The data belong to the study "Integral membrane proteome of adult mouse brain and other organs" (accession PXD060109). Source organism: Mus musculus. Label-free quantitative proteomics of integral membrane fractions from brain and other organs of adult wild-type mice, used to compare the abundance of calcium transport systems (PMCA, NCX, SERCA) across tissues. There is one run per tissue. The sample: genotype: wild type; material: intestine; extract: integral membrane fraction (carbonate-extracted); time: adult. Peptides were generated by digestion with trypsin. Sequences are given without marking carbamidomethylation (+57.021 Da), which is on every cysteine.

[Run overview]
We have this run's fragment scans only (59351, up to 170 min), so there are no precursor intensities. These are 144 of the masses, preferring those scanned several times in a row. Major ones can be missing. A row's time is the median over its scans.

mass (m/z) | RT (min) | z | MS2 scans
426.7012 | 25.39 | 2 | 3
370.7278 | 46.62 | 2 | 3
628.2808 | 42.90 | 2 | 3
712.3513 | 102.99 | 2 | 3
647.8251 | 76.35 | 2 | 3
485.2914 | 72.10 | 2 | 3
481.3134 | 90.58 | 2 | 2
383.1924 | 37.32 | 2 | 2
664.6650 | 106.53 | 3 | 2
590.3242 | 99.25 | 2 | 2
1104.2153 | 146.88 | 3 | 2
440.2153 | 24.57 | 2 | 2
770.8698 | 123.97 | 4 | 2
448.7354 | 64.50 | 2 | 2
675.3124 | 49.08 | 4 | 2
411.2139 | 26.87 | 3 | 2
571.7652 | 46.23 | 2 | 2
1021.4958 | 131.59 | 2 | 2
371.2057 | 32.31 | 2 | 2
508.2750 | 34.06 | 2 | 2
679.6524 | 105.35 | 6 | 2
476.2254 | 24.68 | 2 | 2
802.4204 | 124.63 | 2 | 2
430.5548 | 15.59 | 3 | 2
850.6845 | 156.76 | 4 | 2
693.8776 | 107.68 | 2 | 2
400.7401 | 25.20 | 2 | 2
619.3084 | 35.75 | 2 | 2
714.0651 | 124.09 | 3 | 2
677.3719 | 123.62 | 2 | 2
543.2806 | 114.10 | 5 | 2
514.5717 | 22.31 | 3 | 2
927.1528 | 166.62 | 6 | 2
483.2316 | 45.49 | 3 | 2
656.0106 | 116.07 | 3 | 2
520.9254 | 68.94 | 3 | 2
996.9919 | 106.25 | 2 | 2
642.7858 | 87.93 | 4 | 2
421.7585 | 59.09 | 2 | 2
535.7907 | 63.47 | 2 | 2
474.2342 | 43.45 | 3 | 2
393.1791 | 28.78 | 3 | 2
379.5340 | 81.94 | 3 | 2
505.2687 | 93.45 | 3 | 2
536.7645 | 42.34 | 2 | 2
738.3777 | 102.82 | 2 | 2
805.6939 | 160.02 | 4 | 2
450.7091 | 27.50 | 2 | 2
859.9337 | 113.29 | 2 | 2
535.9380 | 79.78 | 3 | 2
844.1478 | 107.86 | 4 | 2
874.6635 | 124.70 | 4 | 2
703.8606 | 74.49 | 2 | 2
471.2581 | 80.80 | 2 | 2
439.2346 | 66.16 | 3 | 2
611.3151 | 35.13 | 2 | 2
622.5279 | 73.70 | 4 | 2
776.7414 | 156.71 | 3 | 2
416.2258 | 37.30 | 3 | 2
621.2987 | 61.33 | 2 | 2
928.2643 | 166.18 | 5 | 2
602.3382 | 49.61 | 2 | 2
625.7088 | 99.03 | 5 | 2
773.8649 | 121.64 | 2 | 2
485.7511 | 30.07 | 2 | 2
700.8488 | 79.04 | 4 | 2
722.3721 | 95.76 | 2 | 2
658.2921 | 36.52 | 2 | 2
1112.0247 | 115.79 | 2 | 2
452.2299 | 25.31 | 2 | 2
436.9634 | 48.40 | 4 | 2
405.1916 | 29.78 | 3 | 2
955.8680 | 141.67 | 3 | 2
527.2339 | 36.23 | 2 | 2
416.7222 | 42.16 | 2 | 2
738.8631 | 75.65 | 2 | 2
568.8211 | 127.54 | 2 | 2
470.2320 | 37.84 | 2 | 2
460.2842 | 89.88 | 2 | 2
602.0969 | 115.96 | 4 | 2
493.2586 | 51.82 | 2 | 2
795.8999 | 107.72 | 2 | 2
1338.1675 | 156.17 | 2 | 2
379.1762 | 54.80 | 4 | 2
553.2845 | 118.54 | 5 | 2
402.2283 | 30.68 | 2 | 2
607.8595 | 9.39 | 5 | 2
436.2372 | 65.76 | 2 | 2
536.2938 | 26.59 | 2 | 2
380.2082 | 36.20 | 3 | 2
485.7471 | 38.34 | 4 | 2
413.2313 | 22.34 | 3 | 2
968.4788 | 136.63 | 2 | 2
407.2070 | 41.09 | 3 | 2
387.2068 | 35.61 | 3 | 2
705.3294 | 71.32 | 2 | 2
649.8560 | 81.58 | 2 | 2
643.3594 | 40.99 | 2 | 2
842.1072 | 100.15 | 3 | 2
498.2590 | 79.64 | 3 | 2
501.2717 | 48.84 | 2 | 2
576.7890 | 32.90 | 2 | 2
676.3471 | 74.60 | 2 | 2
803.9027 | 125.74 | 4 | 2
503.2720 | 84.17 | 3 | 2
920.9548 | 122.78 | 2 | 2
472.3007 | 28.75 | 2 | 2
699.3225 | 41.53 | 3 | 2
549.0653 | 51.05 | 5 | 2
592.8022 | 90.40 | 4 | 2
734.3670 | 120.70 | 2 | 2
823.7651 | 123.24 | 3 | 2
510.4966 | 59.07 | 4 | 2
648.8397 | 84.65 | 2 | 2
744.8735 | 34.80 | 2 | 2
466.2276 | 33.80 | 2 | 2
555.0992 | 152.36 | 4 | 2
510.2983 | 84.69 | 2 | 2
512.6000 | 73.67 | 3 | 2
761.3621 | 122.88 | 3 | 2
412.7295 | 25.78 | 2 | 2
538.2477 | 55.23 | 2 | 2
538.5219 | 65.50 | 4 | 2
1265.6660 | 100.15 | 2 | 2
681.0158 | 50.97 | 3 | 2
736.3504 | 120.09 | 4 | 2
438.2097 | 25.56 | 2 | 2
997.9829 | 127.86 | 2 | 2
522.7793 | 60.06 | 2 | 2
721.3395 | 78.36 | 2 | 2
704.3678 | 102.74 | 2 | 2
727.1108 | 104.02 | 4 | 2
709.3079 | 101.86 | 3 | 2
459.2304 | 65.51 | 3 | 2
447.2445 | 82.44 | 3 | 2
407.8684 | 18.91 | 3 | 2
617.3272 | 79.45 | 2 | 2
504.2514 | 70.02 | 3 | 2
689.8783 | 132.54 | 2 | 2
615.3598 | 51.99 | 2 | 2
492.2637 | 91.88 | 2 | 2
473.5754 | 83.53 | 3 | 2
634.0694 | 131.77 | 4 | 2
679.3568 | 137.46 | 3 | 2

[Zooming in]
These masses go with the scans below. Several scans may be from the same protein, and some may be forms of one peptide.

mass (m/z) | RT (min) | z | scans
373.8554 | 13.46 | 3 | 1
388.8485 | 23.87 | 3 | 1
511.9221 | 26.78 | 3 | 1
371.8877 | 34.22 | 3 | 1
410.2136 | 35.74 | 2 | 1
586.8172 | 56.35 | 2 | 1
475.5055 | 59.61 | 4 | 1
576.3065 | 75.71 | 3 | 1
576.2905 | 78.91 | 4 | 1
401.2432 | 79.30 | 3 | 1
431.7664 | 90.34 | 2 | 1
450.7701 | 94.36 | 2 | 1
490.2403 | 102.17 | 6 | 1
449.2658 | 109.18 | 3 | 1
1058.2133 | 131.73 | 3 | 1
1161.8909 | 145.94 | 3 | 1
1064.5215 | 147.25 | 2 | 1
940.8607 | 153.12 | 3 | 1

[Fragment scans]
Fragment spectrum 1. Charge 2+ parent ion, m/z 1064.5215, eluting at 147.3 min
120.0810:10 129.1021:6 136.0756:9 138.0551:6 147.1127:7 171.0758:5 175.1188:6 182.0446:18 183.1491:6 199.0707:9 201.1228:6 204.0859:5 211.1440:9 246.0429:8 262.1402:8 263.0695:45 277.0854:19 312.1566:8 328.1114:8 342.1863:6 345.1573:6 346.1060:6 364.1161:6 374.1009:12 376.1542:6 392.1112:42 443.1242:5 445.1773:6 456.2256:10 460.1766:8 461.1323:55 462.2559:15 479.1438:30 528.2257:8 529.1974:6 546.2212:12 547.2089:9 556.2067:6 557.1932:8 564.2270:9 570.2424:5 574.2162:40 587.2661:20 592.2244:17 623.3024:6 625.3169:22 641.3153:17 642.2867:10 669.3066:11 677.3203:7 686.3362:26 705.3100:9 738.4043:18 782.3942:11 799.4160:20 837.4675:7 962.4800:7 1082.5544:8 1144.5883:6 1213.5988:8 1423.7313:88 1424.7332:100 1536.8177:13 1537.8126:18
Fragment annotation:
147.1127  y1 +K
262.1402  y2 +D
462.2559  y4 +SI
625.3169  y5 +Y
738.4043  y6 +I
837.4675  y7 +V
1082.5544  y9 +NM
1213.5988  y10 +M
1423.7313  y12 +PL
1536.8177  y13 +L
263.0695  b2 +DM[+15.9949]
392.1112  b3 +E
479.1438  b4 +S
592.2244  b5 +L
705.3100  b6 +L
129.1021  y1-H2O
199.0707  b2-CH4SO
328.1114  b3-CH4SO
374.1009  b3-H2O
461.1323  b4-H2O
528.2257  b5-CH4SO
574.2162  b5-H2O
641.3153  b6-CH4SO
364.1161  a3
677.3203  a6
183.1491  internal-LP-CO
201.1228  internal-SL
211.1440  internal-LP
277.0854  internal-M[+15.9949]E
342.1863  internal-PLM
345.1573  internal-NMV
456.2256  internal-PLMN
587.2661  internal-PLMNM
686.3362  internal-PLMNMV
136.0756  immonium Y
1424.7332  y12 iso1
1537.8126  y13 iso1
Best hit: DM[+15.9949]ESLLPLMNMVIYSIDK (99%)

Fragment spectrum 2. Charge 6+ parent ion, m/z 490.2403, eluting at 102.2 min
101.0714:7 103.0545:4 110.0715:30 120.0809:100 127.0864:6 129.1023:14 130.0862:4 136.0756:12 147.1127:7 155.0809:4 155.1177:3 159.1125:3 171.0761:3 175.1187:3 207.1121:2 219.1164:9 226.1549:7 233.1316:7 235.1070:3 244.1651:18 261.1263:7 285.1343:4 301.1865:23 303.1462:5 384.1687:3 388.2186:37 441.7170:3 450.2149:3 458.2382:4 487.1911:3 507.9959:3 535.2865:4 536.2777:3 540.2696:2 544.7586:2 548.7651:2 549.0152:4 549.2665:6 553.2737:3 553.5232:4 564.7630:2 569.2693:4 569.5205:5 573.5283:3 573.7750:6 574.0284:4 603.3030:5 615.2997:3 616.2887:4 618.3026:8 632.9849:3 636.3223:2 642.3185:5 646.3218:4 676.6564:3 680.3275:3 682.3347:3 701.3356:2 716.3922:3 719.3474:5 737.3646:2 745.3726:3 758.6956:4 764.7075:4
Fragment annotation:
147.1127  y1 +K
244.1651  y2 +P
301.1865  y3 +G
388.2186  y4 +S
535.2865  y5 +F
384.1687  b3 +M[+15.9949]VH
745.3726  b6 +FLT
441.7170  b7(2+) +H
680.3275  b11(2+)
642.3185  b16(3+)
758.6956  b19(3+) +FSD
129.1023  y1-H2O
130.0862  y1-NH3
226.1549  y2-H2O
646.3218  y6-NH3
219.1164  a2
127.0864  internal-GP-CO
155.0809  internal-GP
207.1121  internal-YA-CO
235.1070  internal-YA
285.1343  internal-HF
487.1911  internal-HYAD
101.0714  immonium Q
110.0715  immonium H
120.0809  immonium F
136.0756  immonium Y
Best hit: M[+15.9949]VHFLTHYADKIESVHFSDQFSGPK (99%)

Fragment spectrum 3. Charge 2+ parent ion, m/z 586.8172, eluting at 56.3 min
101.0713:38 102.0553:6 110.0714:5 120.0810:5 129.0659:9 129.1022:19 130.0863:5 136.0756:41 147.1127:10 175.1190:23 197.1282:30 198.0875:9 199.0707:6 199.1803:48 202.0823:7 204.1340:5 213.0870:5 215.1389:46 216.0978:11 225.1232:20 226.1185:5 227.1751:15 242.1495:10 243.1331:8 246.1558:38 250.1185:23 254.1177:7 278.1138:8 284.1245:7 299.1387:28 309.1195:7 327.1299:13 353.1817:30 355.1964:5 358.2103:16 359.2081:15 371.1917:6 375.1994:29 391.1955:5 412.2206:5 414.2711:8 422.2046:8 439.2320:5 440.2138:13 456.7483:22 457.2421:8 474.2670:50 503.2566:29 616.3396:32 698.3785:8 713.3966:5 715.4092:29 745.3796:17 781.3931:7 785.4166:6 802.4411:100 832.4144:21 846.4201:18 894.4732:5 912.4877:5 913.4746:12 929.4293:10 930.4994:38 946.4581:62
Fragment annotation:
175.1190  y1 +R
503.2566  y5
616.3396  y6 +L
745.3796  y7 +E
832.4144  y8 +S
946.4581  y9 +N
227.1751  b2 +LI
929.4293  y9-NH3
199.1803  a2
355.1964  internal-LGSP
102.0553  immonium E
Best hit: LINSELGSPSR (99%)
Another precursor seems to contribute: ELQSQIVEAR/2 at m/z 586.82, with b2 243.1331, y2 246.1558, b3 371.1917, y3 375.1994, y4 474.2670, y6 715.4092, y7 802.4411, y8 930.4994

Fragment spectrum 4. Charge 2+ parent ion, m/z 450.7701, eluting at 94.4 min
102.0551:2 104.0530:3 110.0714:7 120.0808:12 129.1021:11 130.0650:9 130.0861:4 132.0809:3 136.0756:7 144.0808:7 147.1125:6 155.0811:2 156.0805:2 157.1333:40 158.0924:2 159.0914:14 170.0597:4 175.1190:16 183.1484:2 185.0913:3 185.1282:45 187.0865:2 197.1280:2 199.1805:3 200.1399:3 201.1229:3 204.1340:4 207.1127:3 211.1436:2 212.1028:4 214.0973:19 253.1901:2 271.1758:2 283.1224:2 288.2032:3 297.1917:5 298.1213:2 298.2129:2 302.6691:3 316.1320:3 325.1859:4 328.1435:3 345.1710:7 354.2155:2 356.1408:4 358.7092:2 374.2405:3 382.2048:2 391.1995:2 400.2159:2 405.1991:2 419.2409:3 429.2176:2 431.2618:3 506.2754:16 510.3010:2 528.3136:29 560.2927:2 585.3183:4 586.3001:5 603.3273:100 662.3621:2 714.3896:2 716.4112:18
Fragment annotation:
175.1190  y1 +R
288.2032  y2 +L
419.2409  y3 +M
506.2754  y4 +S
603.3273  y5 +P
716.4112  y6 +L
358.7092  y6(2+)
185.1282  b2 +AL
298.2129  b3 +L
158.0924  y1-NH3
271.1758  y2-NH3
585.3183  y5-H2O
586.3001  y5-NH3
157.1333  a2
183.1484  internal-LP-CO
185.0913  internal-PS
211.1436  internal-LP
298.1213  internal-PSM-H2O
316.1320  internal-PSM
429.2176  internal-LPSM
104.0530  immonium M
Best hit: ALLPSMLR (99%)

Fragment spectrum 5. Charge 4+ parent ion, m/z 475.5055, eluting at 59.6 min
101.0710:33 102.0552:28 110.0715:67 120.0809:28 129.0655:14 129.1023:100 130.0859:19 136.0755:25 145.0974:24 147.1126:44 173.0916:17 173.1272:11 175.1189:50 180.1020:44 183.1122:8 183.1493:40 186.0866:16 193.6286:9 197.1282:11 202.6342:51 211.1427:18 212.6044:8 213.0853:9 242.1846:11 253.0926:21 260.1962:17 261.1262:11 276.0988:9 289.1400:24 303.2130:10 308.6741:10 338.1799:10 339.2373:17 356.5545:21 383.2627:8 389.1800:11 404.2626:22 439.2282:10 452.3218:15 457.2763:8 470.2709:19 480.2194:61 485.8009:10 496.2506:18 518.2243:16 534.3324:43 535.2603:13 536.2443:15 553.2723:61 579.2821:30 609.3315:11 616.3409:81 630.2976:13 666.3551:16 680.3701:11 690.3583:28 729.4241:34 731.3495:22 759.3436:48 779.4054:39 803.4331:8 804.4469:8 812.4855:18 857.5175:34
Fragment annotation:
175.1189  y1 +R
303.2130  y2 +K
404.2626  y3 +T
202.6342  y3(2+)
616.3409  y5 +PD
308.6741  y5(2+)
729.4241  y6 +L
857.5175  y7 +K
485.8009  y8(2+) +L
534.3324  y9(2+) +P
356.5545  y9(3+)
261.1262  b2 +IM[+15.9949]
389.1800  b3 +Q
518.2243  b4 +E
193.6286  y3-H2O(2+)
197.1282  b2-CH4SO
339.2373  internal-PLK
452.3218  internal-PLKL
101.0710  immonium Q
102.0552  immonium E
Best hit: IM[+15.9949]QEEGQPLKLPDTKR (99%)
Another precursor seems to contribute: ARLECEINTYR/3 at m/z 475.57, with y2 338.1799, y3 439.2282, b4 470.2709, y4 553.2723, b5 630.2976, y5 666.3551, b6 759.3436

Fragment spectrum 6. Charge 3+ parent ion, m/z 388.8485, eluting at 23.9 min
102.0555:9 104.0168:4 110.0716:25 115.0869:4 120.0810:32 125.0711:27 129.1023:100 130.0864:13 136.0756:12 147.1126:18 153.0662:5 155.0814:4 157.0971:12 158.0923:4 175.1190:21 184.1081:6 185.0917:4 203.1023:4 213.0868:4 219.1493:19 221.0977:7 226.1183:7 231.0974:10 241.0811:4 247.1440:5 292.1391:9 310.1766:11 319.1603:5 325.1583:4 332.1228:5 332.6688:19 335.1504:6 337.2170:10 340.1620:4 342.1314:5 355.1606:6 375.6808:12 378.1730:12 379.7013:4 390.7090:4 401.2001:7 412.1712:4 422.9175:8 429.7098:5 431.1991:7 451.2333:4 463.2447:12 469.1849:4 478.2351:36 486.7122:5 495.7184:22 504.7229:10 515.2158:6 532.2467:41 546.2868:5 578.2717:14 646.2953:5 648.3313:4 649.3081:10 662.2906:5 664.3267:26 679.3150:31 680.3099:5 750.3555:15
Fragment annotation:
175.1190  y1 +R
335.1504  y2 +C
463.2447  y3 +K
578.2717  y4 +D
649.3081  y5 +A
325.1583  y5(2+)
750.3555  y6 +T
375.6808  y6(2+)
504.7229  y8(2+) +EE
157.0971  b2 +GV
495.7184  b9(2+)
158.0923  y1-NH3
431.1991  y7-H2O(2+)
486.7122  b9-H2O(2+)
129.1023  a2
102.0555  immonium E
Best hit: GVEETADKCR (99%)

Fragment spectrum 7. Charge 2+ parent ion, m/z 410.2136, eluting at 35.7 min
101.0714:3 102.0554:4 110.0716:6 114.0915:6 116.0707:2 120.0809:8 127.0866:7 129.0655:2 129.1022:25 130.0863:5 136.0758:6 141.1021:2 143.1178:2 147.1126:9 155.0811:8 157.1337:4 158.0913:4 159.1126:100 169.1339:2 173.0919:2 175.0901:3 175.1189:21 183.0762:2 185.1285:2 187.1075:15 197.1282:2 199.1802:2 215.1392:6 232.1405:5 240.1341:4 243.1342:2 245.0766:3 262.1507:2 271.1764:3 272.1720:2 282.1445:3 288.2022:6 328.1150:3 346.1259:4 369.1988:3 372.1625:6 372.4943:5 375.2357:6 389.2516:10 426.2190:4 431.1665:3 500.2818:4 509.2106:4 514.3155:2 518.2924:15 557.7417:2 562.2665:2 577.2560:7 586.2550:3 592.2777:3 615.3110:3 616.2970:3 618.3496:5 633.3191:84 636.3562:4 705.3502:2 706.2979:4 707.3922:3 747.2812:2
Fragment annotation:
175.1189  y1 +R
288.2022  y2 +L
389.2516  y3 +T
518.2924  y4 +E
633.3191  y5 +D
187.1075  b2 +SV
158.0913  y1-NH3
271.1764  y2-NH3
500.2818  y4-H2O
615.3110  y5-H2O
616.2970  y5-NH3
159.1126  a2
197.1282  internal-TL-H2O
215.1392  internal-TL
245.0766  internal-DE
328.1150  internal-DET-H2O
346.1259  internal-DET
102.0554  immonium E
Best hit: SVDETLR (90%)

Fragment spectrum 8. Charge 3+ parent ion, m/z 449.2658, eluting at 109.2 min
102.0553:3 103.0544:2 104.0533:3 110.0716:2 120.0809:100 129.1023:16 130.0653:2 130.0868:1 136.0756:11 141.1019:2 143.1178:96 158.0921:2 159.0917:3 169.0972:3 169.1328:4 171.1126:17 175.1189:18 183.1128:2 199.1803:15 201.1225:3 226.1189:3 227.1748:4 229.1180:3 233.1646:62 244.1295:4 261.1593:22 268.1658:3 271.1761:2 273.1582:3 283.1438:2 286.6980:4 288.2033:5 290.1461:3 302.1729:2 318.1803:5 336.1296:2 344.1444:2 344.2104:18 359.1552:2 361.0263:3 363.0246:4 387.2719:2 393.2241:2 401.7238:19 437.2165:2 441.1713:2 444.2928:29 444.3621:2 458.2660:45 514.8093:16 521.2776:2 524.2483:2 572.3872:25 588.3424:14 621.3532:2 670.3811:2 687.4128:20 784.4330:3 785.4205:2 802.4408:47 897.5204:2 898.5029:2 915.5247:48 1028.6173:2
Fragment annotation:
175.1189  y1 +R
288.2033  y2 +L
387.2719  y3 +V
444.2928  y4 +G
572.3872  y5 +K
286.6980  y5(2+)
687.4128  y6 +D
344.2104  y6(2+)
802.4408  y7 +D
401.7238  y7(2+)
915.5247  y8 +I
458.2660  y8(2+)
1028.6173  y9 +I
514.8093  y9(2+)
588.3424  y10(2+) +F
171.1126  b2 +GL
318.1803  b3 +F
158.0921  y1-NH3
271.1761  y2-NH3
670.3811  y6-NH3
784.4330  y7-H2O
785.4205  y7-NH3
897.5204  y8-H2O
898.5029  y8-NH3
143.1178  a2
199.1803  internal-II-CO
201.1225  internal-ID-CO
227.1748  internal-II
229.1180  internal-ID
233.1646  internal-LF-CO
244.1295  internal-DK
261.1593  internal-LF
344.1444  internal-IDD
359.1552  internal-DDK
120.0809  immonium F
Best hit: GLFIIDDKGVLR (99%)

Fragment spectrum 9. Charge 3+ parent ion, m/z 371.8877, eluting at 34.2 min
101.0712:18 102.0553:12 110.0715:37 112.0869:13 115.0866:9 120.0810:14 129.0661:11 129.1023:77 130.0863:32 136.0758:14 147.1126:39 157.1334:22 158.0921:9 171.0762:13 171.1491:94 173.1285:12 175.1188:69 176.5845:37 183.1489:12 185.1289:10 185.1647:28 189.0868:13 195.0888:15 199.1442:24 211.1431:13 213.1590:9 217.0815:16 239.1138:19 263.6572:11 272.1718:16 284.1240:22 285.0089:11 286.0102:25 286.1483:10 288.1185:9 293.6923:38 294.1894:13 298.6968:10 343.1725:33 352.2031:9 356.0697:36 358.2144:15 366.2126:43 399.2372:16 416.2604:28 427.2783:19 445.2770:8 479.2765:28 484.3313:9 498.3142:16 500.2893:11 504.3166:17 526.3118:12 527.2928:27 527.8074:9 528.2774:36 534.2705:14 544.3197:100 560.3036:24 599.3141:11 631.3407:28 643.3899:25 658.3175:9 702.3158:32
Fragment annotation:
175.1188  y1 +R
293.6923  y5(2+)
358.2144  y6(2+) +E
479.2765  y8(2+) +LE
399.2372  b3 +RLE
528.2774  b4 +E
599.3141  b5 +A
158.0921  y1-NH3
427.2783  y3-NH3
498.3142  y4-NH3
366.2126  precursor-NH3(3+)
102.0553  immonium E
112.0869  immonium R-NH3
Best hit: RLEEAALRR (99%)

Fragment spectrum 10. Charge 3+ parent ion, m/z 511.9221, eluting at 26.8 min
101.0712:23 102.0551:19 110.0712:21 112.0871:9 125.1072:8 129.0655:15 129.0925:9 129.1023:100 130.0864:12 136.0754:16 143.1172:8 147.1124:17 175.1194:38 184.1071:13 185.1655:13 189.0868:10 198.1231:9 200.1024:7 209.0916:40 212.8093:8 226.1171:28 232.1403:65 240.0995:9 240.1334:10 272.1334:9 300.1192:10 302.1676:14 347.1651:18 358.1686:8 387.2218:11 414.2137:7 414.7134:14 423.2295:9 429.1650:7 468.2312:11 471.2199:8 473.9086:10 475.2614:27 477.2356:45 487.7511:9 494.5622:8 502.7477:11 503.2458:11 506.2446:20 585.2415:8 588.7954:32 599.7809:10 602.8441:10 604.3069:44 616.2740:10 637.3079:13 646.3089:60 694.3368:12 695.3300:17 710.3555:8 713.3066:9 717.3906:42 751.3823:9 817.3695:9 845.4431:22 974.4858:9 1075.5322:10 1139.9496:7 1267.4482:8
Fragment annotation:
175.1194  y1 +R
232.1403  y2 +G
347.1651  y3 +D
475.2614  y4 +K
604.3069  y5 +E
717.3906  y6 +L
845.4431  y7 +Q
423.2295  y7(2+)
974.4858  y8 +E
487.7511  y8(2+)
1075.5322  y9 +T
588.7954  y10(2+) +T
646.3089  y11(2+) +D
710.3555  y12(2+) +K
473.9086  y12(3+)
358.1686  b3 +NKD
817.3695  b7
414.7134  y7-NH3(2+)
637.3079  y11-H2O(2+)
226.1171  b2-NH3
506.2446  precursor-NH3(3+)
101.0712  immonium Q
102.0551  immonium E
112.0871  immonium R-NH3
Best hit: NKDTTEQLEKDGR (99%)

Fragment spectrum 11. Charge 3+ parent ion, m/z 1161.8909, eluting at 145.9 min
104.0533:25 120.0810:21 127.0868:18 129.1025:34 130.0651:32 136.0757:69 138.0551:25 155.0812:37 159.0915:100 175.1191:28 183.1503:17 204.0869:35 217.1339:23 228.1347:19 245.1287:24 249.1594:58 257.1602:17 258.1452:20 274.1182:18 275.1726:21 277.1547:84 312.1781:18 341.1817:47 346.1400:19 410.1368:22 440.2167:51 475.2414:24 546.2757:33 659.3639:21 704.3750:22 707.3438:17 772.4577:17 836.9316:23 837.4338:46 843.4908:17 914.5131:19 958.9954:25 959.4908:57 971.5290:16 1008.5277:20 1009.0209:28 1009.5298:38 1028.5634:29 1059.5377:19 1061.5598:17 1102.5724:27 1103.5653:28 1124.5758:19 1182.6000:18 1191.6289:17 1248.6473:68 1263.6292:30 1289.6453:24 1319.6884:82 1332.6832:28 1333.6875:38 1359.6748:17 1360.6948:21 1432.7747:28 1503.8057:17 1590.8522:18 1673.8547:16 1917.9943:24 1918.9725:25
Fragment annotation:
175.1191  y1 +R
312.1781  y2 +H
475.2414  y3 +Y
546.2757  y4 +A
659.3639  y5 +L
843.4908  y7 +AL
914.5131  y8 +A
1028.5634  y9 +N
1191.6289  y10 +Y
1248.6473  y11 +G
1319.6884  y12 +A
1432.7747  y13 +I
1503.8057  y14 +A
1590.8522  y15 +S
277.1547  b2 +LY
440.2167  b3 +Y
707.3438  b6-NH3
249.1594  a2
228.1347  internal-LN
104.0533  immonium M
120.0810  immonium F
136.0757  immonium Y
Best hit: LYYLNGIEFAASCMEMSAIAGYNAALLAYHR (99%)

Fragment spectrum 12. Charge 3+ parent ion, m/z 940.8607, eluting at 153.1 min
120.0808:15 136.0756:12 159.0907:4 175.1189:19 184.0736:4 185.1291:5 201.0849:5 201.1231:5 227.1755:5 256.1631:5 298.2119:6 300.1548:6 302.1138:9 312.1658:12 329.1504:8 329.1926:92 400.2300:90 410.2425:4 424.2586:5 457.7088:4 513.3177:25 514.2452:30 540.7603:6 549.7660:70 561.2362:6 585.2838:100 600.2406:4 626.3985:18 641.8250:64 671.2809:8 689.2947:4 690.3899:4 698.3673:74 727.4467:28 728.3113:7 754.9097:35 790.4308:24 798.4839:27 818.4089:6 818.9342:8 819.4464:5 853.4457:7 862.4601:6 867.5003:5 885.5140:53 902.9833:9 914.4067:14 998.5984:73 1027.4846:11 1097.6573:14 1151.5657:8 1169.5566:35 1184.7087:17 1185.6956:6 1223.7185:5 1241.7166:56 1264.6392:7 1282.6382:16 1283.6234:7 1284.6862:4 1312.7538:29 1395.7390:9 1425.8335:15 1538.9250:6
Fragment annotation:
175.1189  y1 +R
329.1926  y3 +PG
400.2300  y4 +A
513.3177  y5 +L
626.3985  y6 +L
727.4467  y7 +T
798.4839  y8 +A
885.5140  y9 +S
998.5984  y10 +L
1097.6573  y11 +V
1184.7087  y12 +S
1241.7166  y13 +G
1312.7538  y14 +A
1425.8335  y15 +L
1538.9250  y16 +L
201.0849  b2 +EA
300.1548  b3 +V
561.2362  b6 +GGM[+15.9949]
689.2947  b8 +GA
914.4067  b11 +GPA
1027.4846  b12 +L
1169.5566  b14 +AA
1282.6382  b15 +L
1395.7390  b16 +L
312.1658  y3-NH3
867.5003  y9-H2O
1223.7185  y13-H2O
600.2406  b7-H2O
671.2809  b8-H2O
728.3113  b9-H2O
1151.5657  b14-H2O
1264.6392  b15-H2O
185.1291  internal-AL
201.1231  internal-LS
227.1755  internal-LL
256.1631  internal-ALA
298.2119  internal-ALL
Best hit: EAVGGM[+15.9949]GAGPALAALLLAGSVLSATLLAPGR (99%)

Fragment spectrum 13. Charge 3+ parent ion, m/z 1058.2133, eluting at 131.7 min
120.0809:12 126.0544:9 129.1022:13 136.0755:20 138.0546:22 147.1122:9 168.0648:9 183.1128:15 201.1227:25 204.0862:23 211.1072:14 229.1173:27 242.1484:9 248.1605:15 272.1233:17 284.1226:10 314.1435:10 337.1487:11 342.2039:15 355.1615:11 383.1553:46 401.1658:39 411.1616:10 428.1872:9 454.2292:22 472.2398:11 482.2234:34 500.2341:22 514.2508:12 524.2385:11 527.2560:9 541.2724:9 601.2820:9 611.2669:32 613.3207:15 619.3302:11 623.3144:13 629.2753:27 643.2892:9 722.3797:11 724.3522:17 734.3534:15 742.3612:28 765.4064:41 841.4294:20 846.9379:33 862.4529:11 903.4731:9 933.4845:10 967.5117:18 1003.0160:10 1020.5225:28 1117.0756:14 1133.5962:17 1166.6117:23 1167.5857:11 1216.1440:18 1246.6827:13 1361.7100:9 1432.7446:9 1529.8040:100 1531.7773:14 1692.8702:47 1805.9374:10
Fragment annotation:
147.1122  y1 +K
248.1605  y2 +T
619.3302  y5 +EEI
734.3534  y6 +D
862.4529  y7 +K
933.4845  y8 +A
1020.5225  y9 +S
1133.5962  y10 +L
1246.6827  y11 +L
1361.7100  y12 +D
1432.7446  y13 +A
1529.8040  y14 +P
765.4064  y14(2+)
1692.8702  y15 +Y
846.9379  y15(2+)
1805.9374  y16 +I
903.4731  y16(2+)
967.5117  y18(2+) +GA
1003.0160  y19(2+) +A
1117.0756  y21(2+) +NN
1166.6117  y22(2+) +V
1216.1440  y23(2+) +V
229.1173  b2 +EV
401.1658  b4 +GD
500.2341  b5 +V
629.2753  b6 +E
742.3612  b7 +I
841.4294  b8 +V
129.1022  y1-H2O
211.1072  b2-H2O
383.1553  b4-H2O
482.2234  b5-H2O
611.2669  b6-H2O
724.3522  b7-H2O
201.1227  a2
472.2398  a5
601.2820  a6
242.1484  internal-GAI
272.1233  internal-VGD
284.1226  internal-PAD
314.1435  internal-NAGA
342.2039  internal-VEI
136.0755  immonium Y
Best hit: EVGDVEIVVNNAGAIYPADLLSAKDEEITK (99%)

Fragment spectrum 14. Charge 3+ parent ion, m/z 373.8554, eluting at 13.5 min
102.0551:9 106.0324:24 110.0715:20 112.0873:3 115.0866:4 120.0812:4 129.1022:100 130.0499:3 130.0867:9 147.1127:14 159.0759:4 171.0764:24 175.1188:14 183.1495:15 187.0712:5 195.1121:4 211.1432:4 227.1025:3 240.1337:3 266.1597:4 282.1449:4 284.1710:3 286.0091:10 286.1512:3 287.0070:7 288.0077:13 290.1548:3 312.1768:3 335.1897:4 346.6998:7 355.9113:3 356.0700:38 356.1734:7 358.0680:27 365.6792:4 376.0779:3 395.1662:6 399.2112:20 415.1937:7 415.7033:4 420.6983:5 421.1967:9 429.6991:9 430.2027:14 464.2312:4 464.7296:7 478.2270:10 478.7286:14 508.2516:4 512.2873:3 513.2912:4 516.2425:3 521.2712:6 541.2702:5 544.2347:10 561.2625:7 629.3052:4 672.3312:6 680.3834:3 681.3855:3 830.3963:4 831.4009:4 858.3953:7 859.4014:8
Fragment annotation:
147.1127  y1 +K
284.1710  y2 +H
541.2702  y4 +EQ
395.1662  b4
508.2516  b5 +L
129.1022  y1-H2O
130.0867  y1-NH3
266.1597  y2-H2O
516.2425  y9-NH3(2+)
478.2270  b9-H2O(2+)
102.0551  immonium E
110.0715  immonium H
Best hit: AHGELAEQHK (90%)

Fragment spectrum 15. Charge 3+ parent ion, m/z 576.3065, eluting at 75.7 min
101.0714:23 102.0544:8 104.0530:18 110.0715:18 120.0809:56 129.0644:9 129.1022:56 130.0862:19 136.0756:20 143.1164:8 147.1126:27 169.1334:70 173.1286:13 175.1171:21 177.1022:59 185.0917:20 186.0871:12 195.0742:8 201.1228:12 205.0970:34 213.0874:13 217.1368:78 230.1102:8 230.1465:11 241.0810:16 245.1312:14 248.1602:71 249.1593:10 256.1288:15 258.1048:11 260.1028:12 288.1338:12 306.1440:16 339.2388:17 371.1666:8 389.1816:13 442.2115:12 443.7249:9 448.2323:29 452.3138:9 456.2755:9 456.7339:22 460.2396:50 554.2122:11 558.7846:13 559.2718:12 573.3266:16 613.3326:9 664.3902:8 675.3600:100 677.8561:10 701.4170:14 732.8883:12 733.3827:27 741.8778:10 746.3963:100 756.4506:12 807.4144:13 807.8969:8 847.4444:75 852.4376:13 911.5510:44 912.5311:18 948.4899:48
Fragment annotation:
147.1126  y1 +K
248.1602  y2 +T
460.2396  y4 +PD
573.3266  y5 +L
701.4170  y6 +K
911.5510  y8 +PL
456.2755  y8(2+)
613.3326  y11(2+) +EGQ
677.8561  y12(2+) +E
807.4144  y14(2+) +MQ
245.1312  b2 +IM
129.1022  y1-H2O
130.0862  y1-NH3
230.1465  y2-H2O
732.8883  y13-H2O(2+)
733.3827  y13-NH3(2+)
217.1368  a2
339.2388  internal-PLK
101.0714  immonium Q
102.0544  immonium E
104.0530  immonium M
Best hit: IMQEEGQPLKLPDTK (99%)
Another precursor seems to contribute: GFTTAVQCLR/2 at m/z 576.80, with y1 175.1171, b2 205.0970, b3 306.1440, y3 448.2323, y5 675.3600, y6 746.3963, y7 847.4444, y8 948.4899

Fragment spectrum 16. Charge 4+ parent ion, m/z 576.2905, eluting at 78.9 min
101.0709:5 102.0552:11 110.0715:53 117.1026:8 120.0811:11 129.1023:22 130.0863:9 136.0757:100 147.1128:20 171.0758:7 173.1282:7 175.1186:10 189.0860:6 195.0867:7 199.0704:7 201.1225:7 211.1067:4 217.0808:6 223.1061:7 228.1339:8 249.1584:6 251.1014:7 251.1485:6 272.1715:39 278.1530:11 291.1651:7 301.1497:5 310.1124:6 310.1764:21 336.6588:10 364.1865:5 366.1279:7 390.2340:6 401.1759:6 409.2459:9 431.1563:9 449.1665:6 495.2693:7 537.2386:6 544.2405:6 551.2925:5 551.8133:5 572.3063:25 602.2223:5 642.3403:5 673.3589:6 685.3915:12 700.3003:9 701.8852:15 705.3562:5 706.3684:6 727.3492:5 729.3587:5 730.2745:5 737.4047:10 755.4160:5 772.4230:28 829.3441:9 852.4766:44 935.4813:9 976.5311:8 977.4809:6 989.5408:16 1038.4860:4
Fragment annotation:
147.1128  y1 +K
278.1530  y2 +M
642.3403  y5 +NLH
755.4160  y6 +L
852.4766  y7 +P
989.5408  y8 +H
495.2693  y8(2+)
551.8133  y9(2+) +I
701.8852  y13(2+)
737.4047  y14(2+) +A
228.1339  b2 +VQ
537.2386  b5 +GHD
700.3003  b6 +Y
829.3441  b7 +E
129.1023  y1-H2O
130.0863  y1-NH3
211.1067  b2-NH3
195.0867  internal-GH
251.1485  internal-IH
301.1497  internal-GGSV
310.1124  internal-GHD
706.3684  internal-PLNLHM
101.0709  immonium Q
102.0552  immonium E
110.0715  immonium H
136.0757  immonium Y
Best hit: VQGHDYEAGGSVIHPLNLHMK (99%)

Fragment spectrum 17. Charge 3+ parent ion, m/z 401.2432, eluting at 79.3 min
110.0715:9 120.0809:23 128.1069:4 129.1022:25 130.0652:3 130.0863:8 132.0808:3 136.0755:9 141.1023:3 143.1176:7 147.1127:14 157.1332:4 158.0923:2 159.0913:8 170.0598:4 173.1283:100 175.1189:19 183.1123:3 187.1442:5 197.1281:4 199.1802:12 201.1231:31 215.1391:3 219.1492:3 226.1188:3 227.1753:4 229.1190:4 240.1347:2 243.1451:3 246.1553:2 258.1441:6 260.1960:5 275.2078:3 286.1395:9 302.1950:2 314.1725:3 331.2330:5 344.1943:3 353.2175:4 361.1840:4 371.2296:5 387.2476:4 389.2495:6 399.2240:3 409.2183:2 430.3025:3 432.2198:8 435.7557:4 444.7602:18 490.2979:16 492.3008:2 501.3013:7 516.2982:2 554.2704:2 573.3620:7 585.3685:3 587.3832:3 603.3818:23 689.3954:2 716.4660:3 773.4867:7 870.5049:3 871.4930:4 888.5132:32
Fragment annotation:
147.1127  y1 +K
275.2078  y2 +K
389.2495  y3 +N
490.2979  y4 +T
603.3818  y5 +L
302.1950  y5(2+)
716.4660  y6 +I
773.4867  y7 +G
387.2476  y7(2+)
888.5132  y8 +N[+0.9840]
444.7602  y8(2+)
501.3013  y9(2+) +I
201.1231  b2 +SL
129.1022  y1-H2O
130.0863  y1-NH3
585.3685  y5-H2O
870.5049  y8-H2O
871.4930  y8-NH3
435.7557  y8-H2O(2+)
492.3008  y9-H2O(2+)
183.1123  b2-H2O
173.1283  a2
187.1442  internal-LT-CO
197.1281  internal-LT-H2O
199.1802  internal-LI-CO
215.1391  internal-LT
227.1753  internal-LI
229.1190  internal-IN[+0.9840]
243.1451  internal-NK
286.1395  internal-IN[+0.9840]G
344.1943  internal-TNK
399.2240  internal-LIN[+0.9840]G
Best hit: SLIN[+0.9840]GILTNKK (99%)

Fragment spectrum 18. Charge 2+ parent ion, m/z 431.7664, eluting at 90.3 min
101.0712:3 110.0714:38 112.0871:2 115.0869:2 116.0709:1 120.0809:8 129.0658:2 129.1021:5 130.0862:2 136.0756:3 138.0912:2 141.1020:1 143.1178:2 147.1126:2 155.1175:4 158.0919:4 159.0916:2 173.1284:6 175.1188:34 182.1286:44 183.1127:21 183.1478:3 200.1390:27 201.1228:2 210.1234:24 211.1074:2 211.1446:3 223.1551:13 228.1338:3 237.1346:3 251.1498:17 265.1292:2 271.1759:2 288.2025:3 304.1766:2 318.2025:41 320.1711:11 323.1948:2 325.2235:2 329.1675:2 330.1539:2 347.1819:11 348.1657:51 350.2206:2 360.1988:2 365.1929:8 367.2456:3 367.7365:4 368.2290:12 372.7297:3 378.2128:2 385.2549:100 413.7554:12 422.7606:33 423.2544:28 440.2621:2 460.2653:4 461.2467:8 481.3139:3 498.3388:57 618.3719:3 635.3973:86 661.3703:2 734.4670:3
Fragment annotation:
175.1188  y1 +R
288.2025  y2 +L
498.3388  y4 +PL
251.1498  b2 +HL
365.1929  b3 +N
158.0919  y1-NH3
271.1759  y2-NH3
481.3139  y4-NH3
347.1819  b3-H2O
348.1657  b3-NH3
223.1551  a2
422.7606  precursor-H2O(2+)
423.2544  precursor-NH3(2+)
110.0714  immonium H
112.0871  immonium R-NH3
Best hit: HLNPLLR (45%); or HLNLPLR (40%)
These differ by one swap of neighbours.

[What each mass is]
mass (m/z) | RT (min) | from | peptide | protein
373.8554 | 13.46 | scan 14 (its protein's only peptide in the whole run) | AHGELAEQHK | Dock6 (rests on one peptide)
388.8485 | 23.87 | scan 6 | GVEETADKCR | Hsd17b13
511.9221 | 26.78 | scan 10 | NKDTTEQLEKDGR | Anks4b
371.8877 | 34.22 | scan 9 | RLEEAALRR | Ccdc47
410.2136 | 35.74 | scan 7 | SVDETLR | Prdx4
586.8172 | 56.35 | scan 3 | LINSELGSPSR | Hgsnat
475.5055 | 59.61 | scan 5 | IM[+15.9949]QEEGQPLKLPDTKR | Ccdc47
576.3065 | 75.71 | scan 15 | IMQEEGQPLKLPDTK | Ccdc47
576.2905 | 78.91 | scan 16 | VQGHDYEAGGSVIHPLNLHMK | Pcyox1
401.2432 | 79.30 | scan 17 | SLIN[+0.9840]GILTNKK | Hsd17b13
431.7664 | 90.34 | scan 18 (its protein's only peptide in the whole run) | HLNPLLR (only a guess) | Polq, if the peptide is right (rests on one peptide)
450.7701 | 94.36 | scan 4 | ALLPSMLR | Hsd17b13
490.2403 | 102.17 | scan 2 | M[+15.9949]VHFLTHYADKIESVHFSDQFSGPK | Ccdc47
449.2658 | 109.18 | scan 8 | GLFIIDDKGVLR | Prdx4
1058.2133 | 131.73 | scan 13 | EVGDVEIVVNNAGAIYPADLLSAKDEEITK | Hsd17b13
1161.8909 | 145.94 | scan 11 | LYYLNGIEFAASCMEMSAIAGYNAALLAYHR | Pcyox1
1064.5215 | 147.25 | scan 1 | DM[+15.9949]ESLLPLMNMVIYSIDK | Ccdc47
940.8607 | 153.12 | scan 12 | EAVGGM[+15.9949]GAGPALAALLLAGSVLSATLLAPGR | Hgsnat

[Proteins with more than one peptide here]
- Scans 1, 2, 5, 9 and 15: 5 peptides of PAT complex subunit CCDC47 (Ccdc47, Q9D024). These scans cover residues 317-357, 375-392 and 455-463 of its 483 residues.
- Scans 3 and 12: 2 peptides of Heparan-alpha-glucosaminide N-acetyltransferase (Hgsnat, Q3UDW8). These scans cover residues 28-58 and 231-241 of its 656 residues.
- Scans 4, 6, 13 and 17: 4 peptides of 17-beta-hydroxysteroid dehydrogenase 13 (Hsd17b13, Q8VCR2). These scans cover residues 72-81, 110-139, 154-161 and 245-255 of its 304 residues.
- Scans 7 and 8: 2 peptides of Peroxiredoxin-4 (Prdx4, O08807). These scans cover residues 204-215 and 227-233 of its 274 residues.
- Scans 11 and 16: 2 peptides of Prenylcysteine oxidase 1 (Pcyox1, Q9CQF9). These scans cover residues 80-100 and 454-484 of its 505 residues.